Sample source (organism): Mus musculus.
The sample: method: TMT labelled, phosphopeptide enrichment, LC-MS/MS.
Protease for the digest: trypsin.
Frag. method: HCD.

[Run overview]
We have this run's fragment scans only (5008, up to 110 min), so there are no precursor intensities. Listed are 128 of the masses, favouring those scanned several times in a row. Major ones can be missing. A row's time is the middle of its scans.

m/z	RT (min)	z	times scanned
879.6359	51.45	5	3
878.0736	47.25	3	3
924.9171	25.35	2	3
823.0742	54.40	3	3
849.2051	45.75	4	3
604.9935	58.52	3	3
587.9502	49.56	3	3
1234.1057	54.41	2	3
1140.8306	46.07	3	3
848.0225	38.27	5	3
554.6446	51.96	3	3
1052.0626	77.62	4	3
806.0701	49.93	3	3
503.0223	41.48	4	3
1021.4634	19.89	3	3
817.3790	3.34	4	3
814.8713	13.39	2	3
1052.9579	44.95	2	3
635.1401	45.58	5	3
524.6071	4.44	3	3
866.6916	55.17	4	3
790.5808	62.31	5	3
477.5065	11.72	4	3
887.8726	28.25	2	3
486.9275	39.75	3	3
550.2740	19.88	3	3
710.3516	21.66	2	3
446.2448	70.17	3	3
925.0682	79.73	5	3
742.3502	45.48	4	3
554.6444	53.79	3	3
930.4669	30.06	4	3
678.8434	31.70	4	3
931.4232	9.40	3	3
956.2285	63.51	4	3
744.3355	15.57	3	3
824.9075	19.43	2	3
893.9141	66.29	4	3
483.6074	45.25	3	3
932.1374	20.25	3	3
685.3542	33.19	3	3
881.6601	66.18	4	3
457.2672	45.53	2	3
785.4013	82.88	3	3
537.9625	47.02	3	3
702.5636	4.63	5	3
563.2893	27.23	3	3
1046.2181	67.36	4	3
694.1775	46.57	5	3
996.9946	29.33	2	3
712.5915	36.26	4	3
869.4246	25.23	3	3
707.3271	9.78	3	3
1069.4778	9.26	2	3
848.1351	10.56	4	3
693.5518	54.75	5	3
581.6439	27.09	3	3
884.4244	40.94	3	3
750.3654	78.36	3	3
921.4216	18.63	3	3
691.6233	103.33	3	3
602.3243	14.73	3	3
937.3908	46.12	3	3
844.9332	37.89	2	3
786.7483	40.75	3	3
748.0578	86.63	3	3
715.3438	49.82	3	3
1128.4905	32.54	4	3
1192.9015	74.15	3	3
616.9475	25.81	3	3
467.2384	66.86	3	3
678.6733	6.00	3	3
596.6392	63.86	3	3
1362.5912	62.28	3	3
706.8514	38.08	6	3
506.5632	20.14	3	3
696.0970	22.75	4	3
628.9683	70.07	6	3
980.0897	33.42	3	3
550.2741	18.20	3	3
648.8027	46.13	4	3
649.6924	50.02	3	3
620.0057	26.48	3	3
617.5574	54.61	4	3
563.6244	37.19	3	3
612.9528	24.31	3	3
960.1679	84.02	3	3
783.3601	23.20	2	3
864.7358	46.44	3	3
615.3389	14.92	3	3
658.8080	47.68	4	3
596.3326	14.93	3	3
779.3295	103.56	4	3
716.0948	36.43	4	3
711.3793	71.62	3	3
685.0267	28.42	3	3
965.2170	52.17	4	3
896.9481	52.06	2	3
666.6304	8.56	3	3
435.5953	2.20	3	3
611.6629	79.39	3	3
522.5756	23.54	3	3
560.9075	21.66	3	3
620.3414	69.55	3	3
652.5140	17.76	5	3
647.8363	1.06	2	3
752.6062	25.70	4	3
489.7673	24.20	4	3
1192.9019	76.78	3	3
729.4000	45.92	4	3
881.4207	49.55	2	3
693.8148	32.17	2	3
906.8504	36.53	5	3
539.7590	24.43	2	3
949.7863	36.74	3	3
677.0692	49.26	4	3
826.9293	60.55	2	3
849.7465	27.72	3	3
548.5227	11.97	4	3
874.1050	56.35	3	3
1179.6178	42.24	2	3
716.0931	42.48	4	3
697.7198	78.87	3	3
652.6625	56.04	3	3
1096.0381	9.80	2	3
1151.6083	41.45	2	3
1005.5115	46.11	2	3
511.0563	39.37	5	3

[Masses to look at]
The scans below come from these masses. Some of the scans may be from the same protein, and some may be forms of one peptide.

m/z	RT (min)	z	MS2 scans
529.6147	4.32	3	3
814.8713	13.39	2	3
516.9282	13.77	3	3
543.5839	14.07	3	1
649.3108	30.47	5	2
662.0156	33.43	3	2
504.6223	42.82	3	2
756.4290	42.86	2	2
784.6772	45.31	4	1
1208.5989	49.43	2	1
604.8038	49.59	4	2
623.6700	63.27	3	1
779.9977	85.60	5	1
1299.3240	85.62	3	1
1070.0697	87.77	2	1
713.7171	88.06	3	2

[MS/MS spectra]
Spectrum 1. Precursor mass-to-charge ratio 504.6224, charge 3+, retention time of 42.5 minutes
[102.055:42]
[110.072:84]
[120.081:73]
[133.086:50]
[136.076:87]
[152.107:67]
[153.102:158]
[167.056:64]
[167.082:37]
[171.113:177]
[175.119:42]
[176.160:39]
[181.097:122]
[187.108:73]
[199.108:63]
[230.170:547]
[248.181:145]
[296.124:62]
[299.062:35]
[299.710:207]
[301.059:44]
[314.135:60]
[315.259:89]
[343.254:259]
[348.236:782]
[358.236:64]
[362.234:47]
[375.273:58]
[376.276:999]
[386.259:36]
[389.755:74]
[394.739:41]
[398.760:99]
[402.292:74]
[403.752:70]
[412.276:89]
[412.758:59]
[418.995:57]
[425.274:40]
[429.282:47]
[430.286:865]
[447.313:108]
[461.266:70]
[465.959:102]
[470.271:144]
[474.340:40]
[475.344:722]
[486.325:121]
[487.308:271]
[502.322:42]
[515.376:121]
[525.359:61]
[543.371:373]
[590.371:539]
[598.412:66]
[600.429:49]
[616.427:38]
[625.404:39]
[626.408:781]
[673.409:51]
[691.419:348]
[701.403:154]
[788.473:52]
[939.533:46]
Peptide: [TMT6plex]-LSLT[Phospho]PTDVK[TMT6plex]
Conf.: secure, 99%
From: Ataxin-2-like protein (Atxn2l, Q7TQH0)
Fragment annotation: 171.113 int. PT-CO, 181.097 int. PT-H2O, 199.108 int. PT, 230.170 whole tag, 296.124 int. PTD-H2O, 314.135 int. PTD, 315.259 a_1, 343.254 b_1, 376.276 y_1, 394.739 y_5 2+, 402.292 a_2, 412.276 b_2-H2O, 430.286 b_2, 475.344 y_2, 515.376 a_3, 525.359 b_3-H2O, 543.371 b_3, 590.371 y_3, 626.408 b_4-H3PO4, 673.409 y_4-H2O, 691.419 y_4, 788.473 y_5, 939.533 b_7-H3PO4

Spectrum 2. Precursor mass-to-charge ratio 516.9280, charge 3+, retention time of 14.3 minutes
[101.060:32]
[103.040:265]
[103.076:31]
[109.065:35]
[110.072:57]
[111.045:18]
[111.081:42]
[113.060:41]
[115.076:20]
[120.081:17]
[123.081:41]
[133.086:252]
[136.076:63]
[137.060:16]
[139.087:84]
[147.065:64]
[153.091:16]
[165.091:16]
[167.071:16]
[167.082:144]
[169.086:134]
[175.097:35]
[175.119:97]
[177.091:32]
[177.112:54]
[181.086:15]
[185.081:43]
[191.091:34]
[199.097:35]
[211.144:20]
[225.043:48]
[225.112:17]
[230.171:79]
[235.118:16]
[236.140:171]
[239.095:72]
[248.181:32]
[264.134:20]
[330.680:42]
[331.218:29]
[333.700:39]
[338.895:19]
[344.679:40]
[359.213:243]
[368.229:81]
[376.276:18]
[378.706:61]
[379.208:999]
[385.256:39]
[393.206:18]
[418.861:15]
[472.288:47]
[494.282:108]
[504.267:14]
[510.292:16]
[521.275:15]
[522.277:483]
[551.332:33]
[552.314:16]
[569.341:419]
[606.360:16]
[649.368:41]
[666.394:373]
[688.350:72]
Peptide: [TMT6plex]-EYPS[Phospho]PPPSPLR
Conf.: secure, 99%
From: Protein TANC2 (Tanc2, A2A690)
Fragment annotation: 136.076 imm Y, 175.119 y_1, 230.171 whole tag, 331.218 a_1, 333.700 y_6 2+, 359.213 b_1, 368.229 y_3-NH3, 385.256 y_3, 472.288 y_4, 494.282 a_2, 504.267 b_2-H2O, 522.277 b_2, 551.332 y_5-H2O, 552.314 y_5-NH3, 569.341 y_5, 649.368 y_6-NH3, 666.394 y_6, 688.350 b_4-H3PO4

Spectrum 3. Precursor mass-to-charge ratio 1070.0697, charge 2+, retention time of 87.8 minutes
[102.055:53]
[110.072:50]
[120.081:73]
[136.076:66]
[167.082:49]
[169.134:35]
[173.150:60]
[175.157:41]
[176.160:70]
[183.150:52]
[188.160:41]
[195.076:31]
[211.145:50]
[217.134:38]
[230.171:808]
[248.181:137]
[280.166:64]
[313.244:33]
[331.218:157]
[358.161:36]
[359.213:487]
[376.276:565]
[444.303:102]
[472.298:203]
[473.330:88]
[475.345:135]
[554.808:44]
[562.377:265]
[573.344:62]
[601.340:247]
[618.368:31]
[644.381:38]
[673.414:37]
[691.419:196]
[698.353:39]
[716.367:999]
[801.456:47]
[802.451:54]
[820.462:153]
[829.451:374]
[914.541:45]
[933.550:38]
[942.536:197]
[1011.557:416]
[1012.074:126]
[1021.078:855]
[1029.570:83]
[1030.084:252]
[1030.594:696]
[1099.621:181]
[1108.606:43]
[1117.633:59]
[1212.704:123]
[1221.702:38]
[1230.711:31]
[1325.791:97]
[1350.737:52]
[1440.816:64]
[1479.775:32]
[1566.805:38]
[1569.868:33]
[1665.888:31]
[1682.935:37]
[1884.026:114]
Peptide: [TMT6plex]-ELEDLLS[Phospho]PLEESVK[TMT6plex]
Conf.: secure, 99%
From: Nuclear pore glycoprotein p62 (Nup62, Q63850)
Fragment annotation: 102.055 imm E, 183.150 int. PL-CO, 211.145 int. PL, 230.171 whole tag, 331.218 a_1, 358.161 int. LED, 359.213 b_1, 376.276 y_1, 444.303 a_2, 472.298 b_2, 475.345 y_2, 562.377 y_3, 573.344 a_3, 601.340 b_3, 673.414 y_4-H2O, 691.419 y_4, 698.353 b_4-H2O, 716.367 b_4, 801.456 a_5, 802.451 y_5-H2O, 820.462 y_5, 829.451 b_5, 914.541 a_6, 933.550 y_6, 942.536 b_6, 1011.557 b_7-H3PO4, 1021.078 precursor-H3PO4 2+, 1030.594 y_7, 1099.621 y_8-H3PO4, 1108.606 b_8-H3PO4, 1212.704 y_9-H3PO4, 1221.702 b_9-H3PO4, 1325.791 y_10-H3PO4, 1350.737 b_10-H3PO4, 1440.816 y_11-H3PO4, 1479.775 b_11-H3PO4, 1566.805 b_12-H3PO4, 1569.868 y_12-H3PO4, 1665.888 b_13-H3PO4, 1682.935 y_13-H3PO4

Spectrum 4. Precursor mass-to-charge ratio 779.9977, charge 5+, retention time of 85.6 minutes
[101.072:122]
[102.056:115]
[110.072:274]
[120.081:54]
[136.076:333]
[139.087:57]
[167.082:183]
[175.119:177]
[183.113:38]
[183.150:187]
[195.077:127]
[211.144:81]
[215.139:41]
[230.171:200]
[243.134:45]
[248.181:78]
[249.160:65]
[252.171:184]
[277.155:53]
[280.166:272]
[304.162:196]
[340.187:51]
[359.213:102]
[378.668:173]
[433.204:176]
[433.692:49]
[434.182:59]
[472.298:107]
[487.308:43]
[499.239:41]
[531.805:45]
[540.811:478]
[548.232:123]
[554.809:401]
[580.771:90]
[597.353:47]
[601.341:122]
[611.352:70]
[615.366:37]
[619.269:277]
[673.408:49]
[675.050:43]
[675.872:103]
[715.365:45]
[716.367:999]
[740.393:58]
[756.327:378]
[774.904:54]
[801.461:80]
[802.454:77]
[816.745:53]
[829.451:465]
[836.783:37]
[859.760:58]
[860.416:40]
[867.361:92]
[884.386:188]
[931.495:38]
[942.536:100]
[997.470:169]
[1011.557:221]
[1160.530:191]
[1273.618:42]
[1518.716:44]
Against scan 3, this peptide measures about 1756.83 Da heavier. Shared peaks include scan 3's b_1, b_2, b_3, b_4, b_5 and b_6.
Peptide: [TMT6plex]-ELEDLLS[Phospho]PLEESVK[TMT6plex]EQSGTIYLQHADEER
Conf.: secure, 99%
From: Nuclear pore glycoprotein p62 (Nup62, Q63850)
Fragment annotation: 101.072 imm Q, 102.056 imm E, 110.072 imm H, 136.076 imm Y, 175.119 y_1, 183.150 int. PL-CO, 211.144 int. PL, 215.139 int. TI, 230.171 whole tag, 243.134 int. LE, 249.160 int. IY-CO, 277.155 int. IY, 304.162 y_2, 340.187 int. PLE, 359.213 b_1, 378.668 y_6 2+, 433.204 y_3, 433.692 y_7-H2O 2+, 434.182 y_7-NH3 2+, 472.298 b_2, 487.308 int. K[TMT6plex]E, 499.239 y_8 2+, 548.232 y_4, 580.771 y_9 2+, 597.353 int. K[TMT6plex]EQ-H2O, 601.341 b_3, 615.366 int. K[TMT6plex]EQ, 619.269 y_5, 673.408 int. ESVK[TMT6plex], 716.367 b_4, 756.327 y_6, 801.461 a_5, 816.745 y_19 3+, 829.451 b_5, 859.760 y_20 3+, 867.361 y_7-NH3, 884.386 y_7, 942.536 b_6, 997.470 y_8, 1011.557 b_7-H3PO4, 1160.530 y_9, 1273.618 y_10, 1518.716 y_13

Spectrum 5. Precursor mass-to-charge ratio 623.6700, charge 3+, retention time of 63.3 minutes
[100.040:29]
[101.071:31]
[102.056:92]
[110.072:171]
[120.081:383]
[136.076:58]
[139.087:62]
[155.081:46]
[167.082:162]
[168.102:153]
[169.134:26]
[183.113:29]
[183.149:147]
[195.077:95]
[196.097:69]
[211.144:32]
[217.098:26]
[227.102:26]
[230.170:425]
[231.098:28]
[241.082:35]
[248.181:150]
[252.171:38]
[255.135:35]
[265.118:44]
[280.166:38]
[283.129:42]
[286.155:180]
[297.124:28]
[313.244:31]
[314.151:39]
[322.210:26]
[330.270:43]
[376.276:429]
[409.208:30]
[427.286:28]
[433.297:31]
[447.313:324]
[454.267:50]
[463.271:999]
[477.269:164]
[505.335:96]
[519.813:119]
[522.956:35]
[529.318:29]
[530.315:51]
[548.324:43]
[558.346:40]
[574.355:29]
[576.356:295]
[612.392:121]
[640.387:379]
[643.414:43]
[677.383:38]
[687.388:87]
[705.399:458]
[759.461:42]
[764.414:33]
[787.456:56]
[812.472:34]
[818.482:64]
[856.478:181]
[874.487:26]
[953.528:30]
Peptide: [TMT6plex]-GMQDAALGQASFSK[TMT6plex]
Conf.: uncertain, 45%
From: Protein LMBR1L (Lmbr1l, Q9D1E5), if the peptide is right
Fragment annotation: 101.071 imm Q, 120.081 imm F, 230.170 whole tag, 376.276 y_1, 477.269 y_7 2+, 953.528 y_7

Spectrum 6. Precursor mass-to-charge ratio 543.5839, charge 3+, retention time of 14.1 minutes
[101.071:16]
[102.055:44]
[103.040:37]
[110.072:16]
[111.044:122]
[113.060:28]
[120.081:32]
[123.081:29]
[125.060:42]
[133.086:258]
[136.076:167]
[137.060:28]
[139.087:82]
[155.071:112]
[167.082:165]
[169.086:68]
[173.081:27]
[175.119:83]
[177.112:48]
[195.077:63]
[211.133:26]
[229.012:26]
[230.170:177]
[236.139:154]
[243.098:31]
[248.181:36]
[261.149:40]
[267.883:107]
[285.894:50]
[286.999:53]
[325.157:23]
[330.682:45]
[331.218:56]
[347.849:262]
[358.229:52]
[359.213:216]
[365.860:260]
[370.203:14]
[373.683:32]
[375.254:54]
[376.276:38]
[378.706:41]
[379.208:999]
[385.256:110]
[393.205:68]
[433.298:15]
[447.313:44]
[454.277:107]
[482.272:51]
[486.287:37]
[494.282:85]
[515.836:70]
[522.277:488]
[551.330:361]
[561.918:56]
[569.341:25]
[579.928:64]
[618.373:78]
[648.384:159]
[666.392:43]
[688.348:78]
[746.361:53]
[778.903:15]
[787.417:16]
Relative to scan 2, this peptide measures about 79.97 Da heavier. The peaks in common include that scan's b_1, b_2, y_1 and y_3. Shifted by that mass, divided by the ion's charge: scan 2's y_6 to 746.361, y_6 2+ to 373.683.
Peptide: [TMT6plex]-EYPS[Phospho]PPPS[Phospho]PLR
Conf.: secure, 99%
From: Protein TANC2 (Tanc2, A2A690)
Fragment annotation: 102.055 imm E, 136.076 imm Y, 175.119 y_1, 230.170 whole tag, 325.157 y_5 2+, 331.218 a_1, 359.213 b_1, 373.683 y_6 2+, 385.256 y_3, 454.277 y_4-H3PO4, 494.282 a_2, 522.277 b_2, 551.330 y_5-H3PO4, 648.384 y_6-H3PO4, 688.348 b_4-H3PO4, 746.361 y_6

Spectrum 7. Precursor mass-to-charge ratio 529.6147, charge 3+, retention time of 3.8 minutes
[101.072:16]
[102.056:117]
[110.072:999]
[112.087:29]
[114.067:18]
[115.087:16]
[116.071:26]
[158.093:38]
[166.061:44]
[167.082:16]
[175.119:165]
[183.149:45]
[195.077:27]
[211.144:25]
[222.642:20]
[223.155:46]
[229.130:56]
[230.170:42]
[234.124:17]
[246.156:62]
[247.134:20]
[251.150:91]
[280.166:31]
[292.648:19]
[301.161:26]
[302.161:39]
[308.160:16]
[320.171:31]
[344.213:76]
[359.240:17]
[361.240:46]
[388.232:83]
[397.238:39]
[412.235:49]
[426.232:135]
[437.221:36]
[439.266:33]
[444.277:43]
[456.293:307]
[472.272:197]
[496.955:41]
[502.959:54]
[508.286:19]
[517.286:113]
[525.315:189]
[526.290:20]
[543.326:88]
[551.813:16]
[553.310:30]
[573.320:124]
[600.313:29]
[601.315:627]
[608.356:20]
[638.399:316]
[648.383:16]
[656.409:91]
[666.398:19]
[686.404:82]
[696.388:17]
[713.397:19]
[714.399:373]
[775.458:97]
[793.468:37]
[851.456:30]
Peptide: [TMT6plex]-NQEIHLS[Phospho]PIAR
Conf.: secure, 99%
From: Receptor-type tyrosine-protein phosphatase R (Ptprr, Q62132)
Fragment annotation: 101.072 imm Q, 102.056 imm E, 110.072 imm H, 112.087 imm R-NH3, 158.093 y_1-NH3, 175.119 y_1, 183.149 int. PI-CO, 211.144 int. PI, 223.155 int. IH-CO, 229.130 y_2-NH3, 230.170 whole tag, 246.156 y_2, 251.150 int. IH, 344.213 b_1, 359.240 y_3, 388.232 y_7-H3PO4 2+, 426.232 b_5 2+, 437.221 y_7 2+, 439.266 y_4-NH3, 444.277 a_2, 456.293 y_4, 472.272 b_2, 496.955 precursor-H3PO4 3+, 517.286 b_7-H3PO4 2+, 525.315 y_5-H3PO4, 573.320 a_3, 601.315 b_3, 638.399 y_6-H3PO4, 686.404 a_4, 696.388 b_4-H2O, 714.399 b_4, 775.458 y_7-H3PO4, 851.456 b_5

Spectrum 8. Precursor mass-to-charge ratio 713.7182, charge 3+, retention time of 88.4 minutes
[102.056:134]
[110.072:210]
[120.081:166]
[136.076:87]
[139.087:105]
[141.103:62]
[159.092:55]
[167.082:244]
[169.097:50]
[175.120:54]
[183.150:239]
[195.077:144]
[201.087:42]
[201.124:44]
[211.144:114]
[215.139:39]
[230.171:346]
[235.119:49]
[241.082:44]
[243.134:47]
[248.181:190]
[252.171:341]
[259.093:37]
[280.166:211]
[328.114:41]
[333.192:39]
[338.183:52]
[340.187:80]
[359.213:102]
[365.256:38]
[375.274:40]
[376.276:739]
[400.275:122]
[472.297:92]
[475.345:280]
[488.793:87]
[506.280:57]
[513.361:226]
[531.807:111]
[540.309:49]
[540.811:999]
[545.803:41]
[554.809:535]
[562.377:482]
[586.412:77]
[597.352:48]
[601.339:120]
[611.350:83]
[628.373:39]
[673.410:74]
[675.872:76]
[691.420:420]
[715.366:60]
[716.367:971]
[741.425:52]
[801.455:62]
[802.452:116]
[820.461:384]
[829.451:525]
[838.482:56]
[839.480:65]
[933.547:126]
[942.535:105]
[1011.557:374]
Same neutral mass as scan 3, in a different charge state. Shared peaks include scan 3's b_5, b_6, y_1, y_2, y_3, y_4, y_5 and y_6.
Peptide: [TMT6plex]-ELEDLLS[Phospho]PLEESVK[TMT6plex]
Conf.: secure, 99%
From: Nuclear pore glycoprotein p62 (Nup62, Q63850)
Fragment annotation: 102.056 imm E, 183.150 int. PL-CO, 211.144 int. PL, 215.139 int. LE-CO, 230.171 whole tag, 241.082 int. EE-H2O, 243.134 int. LE, 259.093 int. EE, 340.187 int. PLE, 359.213 b_1, 376.276 y_1, 472.297 b_2, 475.345 y_2, 562.377 y_3, 601.339 b_3, 673.410 y_4-H2O, 691.420 y_4, 716.367 b_4, 801.455 a_5, 802.452 y_5-H2O, 820.461 y_5, 829.451 b_5, 933.547 y_6, 942.535 b_6, 1011.557 b_7-H3PO4

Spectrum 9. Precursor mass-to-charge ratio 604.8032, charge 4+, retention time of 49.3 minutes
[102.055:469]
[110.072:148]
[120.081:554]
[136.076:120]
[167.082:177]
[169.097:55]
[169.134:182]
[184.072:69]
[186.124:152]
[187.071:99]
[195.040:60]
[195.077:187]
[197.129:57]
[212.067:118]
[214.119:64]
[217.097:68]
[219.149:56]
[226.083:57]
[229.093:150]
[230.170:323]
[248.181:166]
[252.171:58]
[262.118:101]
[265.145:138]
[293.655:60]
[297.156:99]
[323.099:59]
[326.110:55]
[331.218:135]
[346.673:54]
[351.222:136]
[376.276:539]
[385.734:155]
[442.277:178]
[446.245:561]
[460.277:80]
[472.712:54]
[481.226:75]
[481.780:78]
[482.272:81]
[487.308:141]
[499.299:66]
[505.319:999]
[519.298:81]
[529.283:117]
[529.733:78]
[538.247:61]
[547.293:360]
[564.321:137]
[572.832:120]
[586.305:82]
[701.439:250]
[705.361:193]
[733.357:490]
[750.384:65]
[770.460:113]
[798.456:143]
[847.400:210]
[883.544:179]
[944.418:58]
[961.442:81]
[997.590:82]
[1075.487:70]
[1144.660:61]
Peptide: [TMT6plex]-TDTGENNNVFNLS[Phospho]PVEK[TMT6plex]
Conf.: secure, 99%
From: Membrane-associated phosphatidylinositol transfer protein 2 (Pitpnm2, Q6ZPQ6)
Fragment annotation: 102.055 imm E, 120.081 imm F, 169.134 int. PV-CO, 186.124 int. NV-CO, 187.071 int. GE, 197.129 int. PV, 214.119 int. NV, 229.093 int. NN, 230.170 whole tag, 262.118 int. FN, 331.218 b_1, 351.222 y_4 2+, 376.276 y_1, 385.734 y_5-H3PO4 2+, 442.277 y_6-H3PO4 2+, 446.245 b_2, 487.308 y_2-H2O, 499.299 y_7-H3PO4 2+, 505.319 y_2, 519.298 a_3, 529.283 b_3-H2O, 547.293 b_3, 572.832 y_8-H3PO4 2+, 586.305 b_4-H2O, 701.439 y_4, 705.361 a_5, 733.357 b_5, 770.460 y_5-H3PO4, 847.400 b_6, 883.544 y_6-H3PO4, 944.418 b_7-NH3, 961.442 b_7, 997.590 y_7-H3PO4, 1075.487 b_8, 1144.660 y_8-H3PO4

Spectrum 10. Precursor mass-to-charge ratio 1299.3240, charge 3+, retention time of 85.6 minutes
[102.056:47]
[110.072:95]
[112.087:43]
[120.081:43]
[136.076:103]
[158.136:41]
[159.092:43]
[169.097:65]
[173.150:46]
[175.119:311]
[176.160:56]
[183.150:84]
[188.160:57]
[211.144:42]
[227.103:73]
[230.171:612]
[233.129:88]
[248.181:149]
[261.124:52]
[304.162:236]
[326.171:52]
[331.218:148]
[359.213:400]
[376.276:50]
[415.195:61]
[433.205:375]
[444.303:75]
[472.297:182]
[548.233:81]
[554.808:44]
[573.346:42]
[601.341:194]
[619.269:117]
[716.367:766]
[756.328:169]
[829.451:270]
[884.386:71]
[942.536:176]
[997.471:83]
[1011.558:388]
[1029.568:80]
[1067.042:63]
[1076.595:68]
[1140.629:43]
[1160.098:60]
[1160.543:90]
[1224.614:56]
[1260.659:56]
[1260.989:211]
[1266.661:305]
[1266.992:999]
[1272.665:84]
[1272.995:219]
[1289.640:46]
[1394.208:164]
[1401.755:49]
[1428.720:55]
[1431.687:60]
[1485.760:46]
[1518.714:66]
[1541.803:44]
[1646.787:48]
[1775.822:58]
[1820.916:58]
Same neutral mass as scan 4, in a different charge state and at about the same time. The peaks in common include that scan's y_3, y_4, y_5, y_6, y_7, y_8, y_9 and y_13.
Peptide: [TMT6plex]-ELEDLLS[Phospho]PLEESVK[TMT6plex]EQSGTIYLQHADEER
Conf.: secure, 99%
From: Nuclear pore glycoprotein p62 (Nup62, Q63850)
Fragment annotation: 102.056 imm E, 110.072 imm H, 112.087 imm R-NH3, 136.076 imm Y, 175.119 y_1, 183.150 int. PL-CO, 211.144 int. PL, 230.171 whole tag, 304.162 y_2, 331.218 a_1, 359.213 b_1, 415.195 y_3-H2O, 433.205 y_3, 444.303 a_2, 472.297 b_2, 548.233 y_4, 573.346 a_3, 601.341 b_3, 619.269 y_5, 716.367 b_4, 756.328 y_6, 829.451 b_5, 884.386 y_7, 942.536 b_6, 997.471 y_8, 1011.558 b_7-H3PO4, 1067.042 y_16 2+, 1076.595 b_15-H3PO4 2+, 1140.629 b_16-H3PO4 2+, 1160.098 y_18 2+, 1160.543 y_9, 1224.614 y_19 2+, 1266.661 precursor-H3PO4 3+, 1266.992 precursor-H3PO4 3+ 13C, 1394.208 y_22 2+, 1428.720 y_23-H3PO4 2+, 1431.687 y_12, 1518.714 y_13, 1541.803 y_25-H3PO4 2+, 1646.787 y_14, 1775.822 y_15

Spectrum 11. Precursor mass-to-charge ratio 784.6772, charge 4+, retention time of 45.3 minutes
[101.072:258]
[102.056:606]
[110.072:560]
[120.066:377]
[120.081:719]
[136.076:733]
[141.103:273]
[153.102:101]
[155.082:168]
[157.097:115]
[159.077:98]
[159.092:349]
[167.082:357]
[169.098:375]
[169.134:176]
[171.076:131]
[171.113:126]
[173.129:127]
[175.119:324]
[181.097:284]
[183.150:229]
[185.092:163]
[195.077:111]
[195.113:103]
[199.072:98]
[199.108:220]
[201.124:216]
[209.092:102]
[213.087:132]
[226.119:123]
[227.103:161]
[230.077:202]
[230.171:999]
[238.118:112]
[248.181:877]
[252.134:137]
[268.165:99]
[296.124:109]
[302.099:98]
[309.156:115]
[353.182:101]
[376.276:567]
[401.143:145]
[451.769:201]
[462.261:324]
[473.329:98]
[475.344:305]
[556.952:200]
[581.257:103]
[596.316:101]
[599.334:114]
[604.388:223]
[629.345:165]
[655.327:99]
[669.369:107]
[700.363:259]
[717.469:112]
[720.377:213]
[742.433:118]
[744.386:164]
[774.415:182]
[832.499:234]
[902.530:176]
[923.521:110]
Peptide: [TMT6plex]-EQAALQEGHK[TMT6plex]LC[Carbamidomethyl]LS[Phospho]TVDLEVK[TMT6plex]
Conf.: uncertain, 55%
Alternative assignments: [TMT6plex]-EQAALQEGHK[TMT6plex]LC[Carbamidomethyl]LST[Phospho]VDLEVK[TMT6plex] [outside chance, 35%]
From: Large neutral amino acids transporter small subunit 4 (Slc43a2, Q8CGA3)
Fragment annotation, taking the likeliest candidate: 101.072 imm Q, 102.056 imm E, 110.072 imm H, 230.171 whole tag, 376.276 y_1, 475.344 y_2, 604.388 y_3, 629.345 b_4, 717.469 y_4, 742.433 b_5, 832.499 y_5

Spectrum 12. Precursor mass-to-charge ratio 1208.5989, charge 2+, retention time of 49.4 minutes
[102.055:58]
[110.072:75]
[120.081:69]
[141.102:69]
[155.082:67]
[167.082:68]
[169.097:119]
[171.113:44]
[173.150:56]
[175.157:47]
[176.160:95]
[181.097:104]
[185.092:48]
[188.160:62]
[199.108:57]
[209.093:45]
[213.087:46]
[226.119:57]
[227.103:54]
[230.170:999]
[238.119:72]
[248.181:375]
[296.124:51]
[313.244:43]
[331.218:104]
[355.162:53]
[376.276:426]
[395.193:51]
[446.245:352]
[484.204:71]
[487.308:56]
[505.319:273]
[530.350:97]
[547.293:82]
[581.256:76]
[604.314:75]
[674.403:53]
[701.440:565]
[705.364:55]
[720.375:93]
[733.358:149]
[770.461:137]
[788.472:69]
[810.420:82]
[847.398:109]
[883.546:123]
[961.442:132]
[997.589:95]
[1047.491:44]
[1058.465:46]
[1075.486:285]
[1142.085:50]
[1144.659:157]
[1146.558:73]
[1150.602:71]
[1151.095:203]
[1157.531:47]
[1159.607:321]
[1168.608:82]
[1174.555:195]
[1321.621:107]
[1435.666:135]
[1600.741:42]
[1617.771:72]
Same neutral mass as scan 9, at another charge and at about the same time. Recurring here: scan 9's b_3, b_5, b_6, b_7, b_8, y_1, y_2 and y_4.
Peptide: [TMT6plex]-TDTGENNNVFNLS[Phospho]PVEK[TMT6plex]
Conf.: secure, 99%
From: Membrane-associated phosphatidylinositol transfer protein 2 (Pitpnm2, Q6ZPQ6)
Fragment annotation: 102.055 imm E, 120.081 imm F, 230.170 whole tag, 331.218 b_1, 376.276 y_1, 446.245 b_2, 487.308 y_2-H2O, 505.319 y_2, 547.293 b_3, 604.314 b_4, 701.440 y_4, 705.364 a_5, 733.358 b_5, 770.461 y_5-H3PO4, 847.398 b_6, 883.546 y_6-H3PO4, 961.442 b_7, 997.589 y_7-H3PO4, 1047.491 a_8, 1058.465 b_8-NH3, 1075.486 b_8, 1144.659 y_8-H3PO4, 1146.558 a_9, 1157.531 b_9-NH3, 1159.607 precursor-H3PO4 2+, 1174.555 b_9, 1321.621 b_10, 1435.666 b_11, 1617.771 b_13-H3PO4

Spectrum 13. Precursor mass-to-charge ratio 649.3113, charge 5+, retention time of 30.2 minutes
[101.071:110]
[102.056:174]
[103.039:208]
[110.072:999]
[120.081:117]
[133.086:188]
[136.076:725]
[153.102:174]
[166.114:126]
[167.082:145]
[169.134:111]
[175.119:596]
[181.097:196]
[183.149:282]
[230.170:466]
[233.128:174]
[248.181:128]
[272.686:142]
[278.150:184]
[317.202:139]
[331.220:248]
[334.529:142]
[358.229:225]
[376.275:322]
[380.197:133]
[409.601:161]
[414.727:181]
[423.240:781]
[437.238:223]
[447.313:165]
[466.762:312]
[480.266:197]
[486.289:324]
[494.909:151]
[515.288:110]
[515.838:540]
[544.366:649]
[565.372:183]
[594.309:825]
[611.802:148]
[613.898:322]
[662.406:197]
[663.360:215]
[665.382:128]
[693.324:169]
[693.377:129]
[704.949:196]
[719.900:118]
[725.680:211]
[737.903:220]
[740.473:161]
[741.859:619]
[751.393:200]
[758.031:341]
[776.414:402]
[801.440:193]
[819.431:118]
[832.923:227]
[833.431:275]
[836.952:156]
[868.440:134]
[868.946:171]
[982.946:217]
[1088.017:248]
Peptide: [TMT6plex]-SYNVT[Phospho]PPPIEESHPYFHEIYSDRR
Conf.: secure, 99%
From: Bisphosphoglycerate mutase (Bpgm, P15327)
Fragment annotation: 102.056 imm E, 110.072 imm H, 120.081 imm F, 136.076 imm Y, 166.114 y_2 2+, 175.119 y_1, 230.170 whole tag, 317.202 b_1, 331.220 y_2, 437.238 int. PPIE, 480.266 b_2, 494.909 y_11 3+, 594.309 b_3, 611.802 y_9 2+, 665.382 a_4, 693.324 int. PIEESH, 693.377 b_4, 725.680 y_17 3+, 741.859 y_11 2+, 758.031 y_18 3+, 776.414 b_5-H3PO4, 982.946 y_15 2+, 1088.017 y_17 2+

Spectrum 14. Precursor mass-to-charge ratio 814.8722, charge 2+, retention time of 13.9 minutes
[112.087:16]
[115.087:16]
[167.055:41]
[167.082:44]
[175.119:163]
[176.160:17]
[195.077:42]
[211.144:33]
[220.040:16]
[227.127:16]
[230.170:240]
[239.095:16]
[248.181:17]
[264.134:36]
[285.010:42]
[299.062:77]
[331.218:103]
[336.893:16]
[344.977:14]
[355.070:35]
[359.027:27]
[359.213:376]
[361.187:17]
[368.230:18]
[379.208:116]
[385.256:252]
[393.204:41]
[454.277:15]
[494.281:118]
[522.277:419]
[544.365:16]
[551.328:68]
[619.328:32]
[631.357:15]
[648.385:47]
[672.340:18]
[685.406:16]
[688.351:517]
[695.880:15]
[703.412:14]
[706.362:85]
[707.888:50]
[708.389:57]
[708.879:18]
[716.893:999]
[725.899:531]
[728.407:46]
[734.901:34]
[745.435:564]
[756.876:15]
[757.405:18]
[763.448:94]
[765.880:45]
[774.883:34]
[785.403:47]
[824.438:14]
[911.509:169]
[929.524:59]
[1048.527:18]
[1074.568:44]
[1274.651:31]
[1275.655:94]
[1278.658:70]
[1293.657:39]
The same neutral mass as scan 6, at another charge and at about the same time. Shared peaks include that scan's b_1, b_2, y_1 and y_3.
Peptide: [TMT6plex]-EYPS[Phospho]PPPS[Phospho]PLR
Conf.: secure, 99%
From: Protein TANC2 (Tanc2, A2A690)
Fragment annotation: 112.087 imm R-NH3, 175.119 y_1, 211.144 int. PL, 230.170 whole tag, 331.218 a_1, 359.213 b_1, 368.230 y_3-NH3, 385.256 y_3, 454.277 y_4-H3PO4, 494.281 a_2, 522.277 b_2, 551.328 y_5-H3PO4, 619.328 b_3, 648.385 y_6-H3PO4, 688.351 b_4-H3PO4, 745.435 y_7-H3PO4, 765.880 precursor-H3PO4 2+, 785.403 b_5-H3PO4

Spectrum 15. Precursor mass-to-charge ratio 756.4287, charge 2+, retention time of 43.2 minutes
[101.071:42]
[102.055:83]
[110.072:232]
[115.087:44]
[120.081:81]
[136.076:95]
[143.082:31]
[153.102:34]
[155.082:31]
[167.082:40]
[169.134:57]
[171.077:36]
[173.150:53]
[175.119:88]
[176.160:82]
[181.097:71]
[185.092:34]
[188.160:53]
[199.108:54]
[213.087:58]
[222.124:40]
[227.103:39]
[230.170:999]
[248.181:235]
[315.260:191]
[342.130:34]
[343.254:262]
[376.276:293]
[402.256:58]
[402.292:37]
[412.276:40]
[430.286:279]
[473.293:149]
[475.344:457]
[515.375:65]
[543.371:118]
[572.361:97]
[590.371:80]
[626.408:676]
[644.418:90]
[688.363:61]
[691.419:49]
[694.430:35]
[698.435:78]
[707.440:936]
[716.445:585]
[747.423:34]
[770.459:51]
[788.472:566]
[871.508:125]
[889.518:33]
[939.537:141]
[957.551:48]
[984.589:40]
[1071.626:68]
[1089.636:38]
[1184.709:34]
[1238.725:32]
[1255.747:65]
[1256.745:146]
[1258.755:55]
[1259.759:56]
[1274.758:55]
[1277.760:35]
Same neutral mass as scan 1, in a different charge state. Recurring here: that scan's b_1, b_2, b_3, y_1, y_2, y_3, y_4 and y_5.
Peptide: [TMT6plex]-LSLT[Phospho]PTDVK[TMT6plex]
Conf.: secure, 99%
From: Ataxin-2-like protein (Atxn2l, Q7TQH0)
Fragment annotation: 181.097 int. PT-H2O, 199.108 int. PT, 230.170 whole tag, 315.260 a_1, 343.254 b_1, 376.276 y_1, 402.292 a_2, 412.276 b_2-H2O, 430.286 b_2, 475.344 y_2, 515.375 a_3, 543.371 b_3, 572.361 y_3-H2O, 590.371 y_3, 626.408 b_4-H3PO4, 691.419 y_4, 707.440 precursor-H3PO4 2+, 747.423 precursor-H2O 2+, 770.459 y_5-H2O, 788.472 y_5, 871.508 y_6-H3PO4, 939.537 b_7-H3PO4, 984.589 y_7-H3PO4, 1071.626 y_8-H3PO4

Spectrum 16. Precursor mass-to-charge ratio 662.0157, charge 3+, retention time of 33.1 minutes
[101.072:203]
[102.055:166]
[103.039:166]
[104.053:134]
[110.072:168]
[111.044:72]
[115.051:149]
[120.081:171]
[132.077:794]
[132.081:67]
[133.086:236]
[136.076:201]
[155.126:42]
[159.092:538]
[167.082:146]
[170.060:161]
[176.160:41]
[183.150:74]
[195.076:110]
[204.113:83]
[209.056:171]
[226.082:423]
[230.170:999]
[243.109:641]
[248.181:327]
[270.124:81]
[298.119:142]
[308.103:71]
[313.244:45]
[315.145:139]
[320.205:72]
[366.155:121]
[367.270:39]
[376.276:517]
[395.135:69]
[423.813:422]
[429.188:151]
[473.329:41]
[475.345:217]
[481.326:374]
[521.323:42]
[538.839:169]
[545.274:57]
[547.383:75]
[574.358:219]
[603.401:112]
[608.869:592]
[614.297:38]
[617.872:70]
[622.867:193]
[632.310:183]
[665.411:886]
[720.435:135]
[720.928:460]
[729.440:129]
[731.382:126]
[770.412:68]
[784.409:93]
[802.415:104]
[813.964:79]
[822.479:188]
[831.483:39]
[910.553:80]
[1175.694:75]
Peptide: [TMT6plex]-SEGEM[Oxidation]DFLRSNPK[TMT6plex]
Conf.: outside chance, 30%
From: Eukaryotic translation initiation factor 3 subunit L (Eif3l, Q8QZY1), if the peptide is right
Fragment annotation: 102.055 imm E, 104.053 imm M, 120.081 imm F, 230.170 whole tag, 376.276 y_1, 473.329 y_2, 614.297 b_4-H2O, 632.310 b_4

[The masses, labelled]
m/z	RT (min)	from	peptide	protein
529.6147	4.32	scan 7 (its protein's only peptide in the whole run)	[TMT6plex]-NQEIHLS[Phospho]PIAR	Ptprr (rests on one peptide)
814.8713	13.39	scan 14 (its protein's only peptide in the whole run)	[TMT6plex]-EYPS[Phospho]PPPS[Phospho]PLR	Tanc2 (rests on one peptide)
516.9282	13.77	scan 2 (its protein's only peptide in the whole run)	[TMT6plex]-EYPS[Phospho]PPPSPLR	Tanc2 (rests on one peptide)
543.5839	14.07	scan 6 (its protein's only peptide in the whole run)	[TMT6plex]-EYPS[Phospho]PPPS[Phospho]PLR	Tanc2 (rests on one peptide)
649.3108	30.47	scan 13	[TMT6plex]-SYNVT[Phospho]PPPIEESHPYFHEIYSDRR	Bpgm
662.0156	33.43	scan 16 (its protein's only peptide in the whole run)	[TMT6plex]-SEGEM[Oxidation]DFLRSNPK[TMT6plex] (only a guess)	Eif3l, if the peptide is right (rests on one peptide)
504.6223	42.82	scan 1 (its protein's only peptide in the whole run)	[TMT6plex]-LSLT[Phospho]PTDVK[TMT6plex]	Atxn2l (rests on one peptide)
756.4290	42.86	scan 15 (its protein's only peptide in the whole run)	[TMT6plex]-LSLT[Phospho]PTDVK[TMT6plex]	Atxn2l (rests on one peptide)
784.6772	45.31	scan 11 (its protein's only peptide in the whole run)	[TMT6plex]-EQAALQEGHK[TMT6plex]LC[Carbamidomethyl]LS[Phospho]TVDLEVK[TMT6plex] (site uncertain)	Slc43a2 (rests on one peptide)
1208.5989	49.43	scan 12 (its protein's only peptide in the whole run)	[TMT6plex]-TDTGENNNVFNLS[Phospho]PVEK[TMT6plex]	Pitpnm2 (rests on one peptide)
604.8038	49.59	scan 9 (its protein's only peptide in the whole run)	[TMT6plex]-TDTGENNNVFNLS[Phospho]PVEK[TMT6plex]	Pitpnm2 (rests on one peptide)
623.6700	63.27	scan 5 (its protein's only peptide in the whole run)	[TMT6plex]-GMQDAALGQASFSK[TMT6plex] (only a guess)	Lmbr1l, if the peptide is right (rests on one peptide)
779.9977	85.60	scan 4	[TMT6plex]-ELEDLLS[Phospho]PLEESVK[TMT6plex]EQSGTIYLQHADEER	Nup62
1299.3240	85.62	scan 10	[TMT6plex]-ELEDLLS[Phospho]PLEESVK[TMT6plex]EQSGTIYLQHADEER	Nup62
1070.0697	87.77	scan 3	[TMT6plex]-ELEDLLS[Phospho]PLEESVK[TMT6plex]	Nup62
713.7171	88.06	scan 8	[TMT6plex]-ELEDLLS[Phospho]PLEESVK[TMT6plex]	Nup62

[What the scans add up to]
- Scans 3, 4, 8 and 10: 2 peptides of Nuclear pore glycoprotein p62 (Nup62, Q63850). These scans cover residues 406-434 of its 526 residues.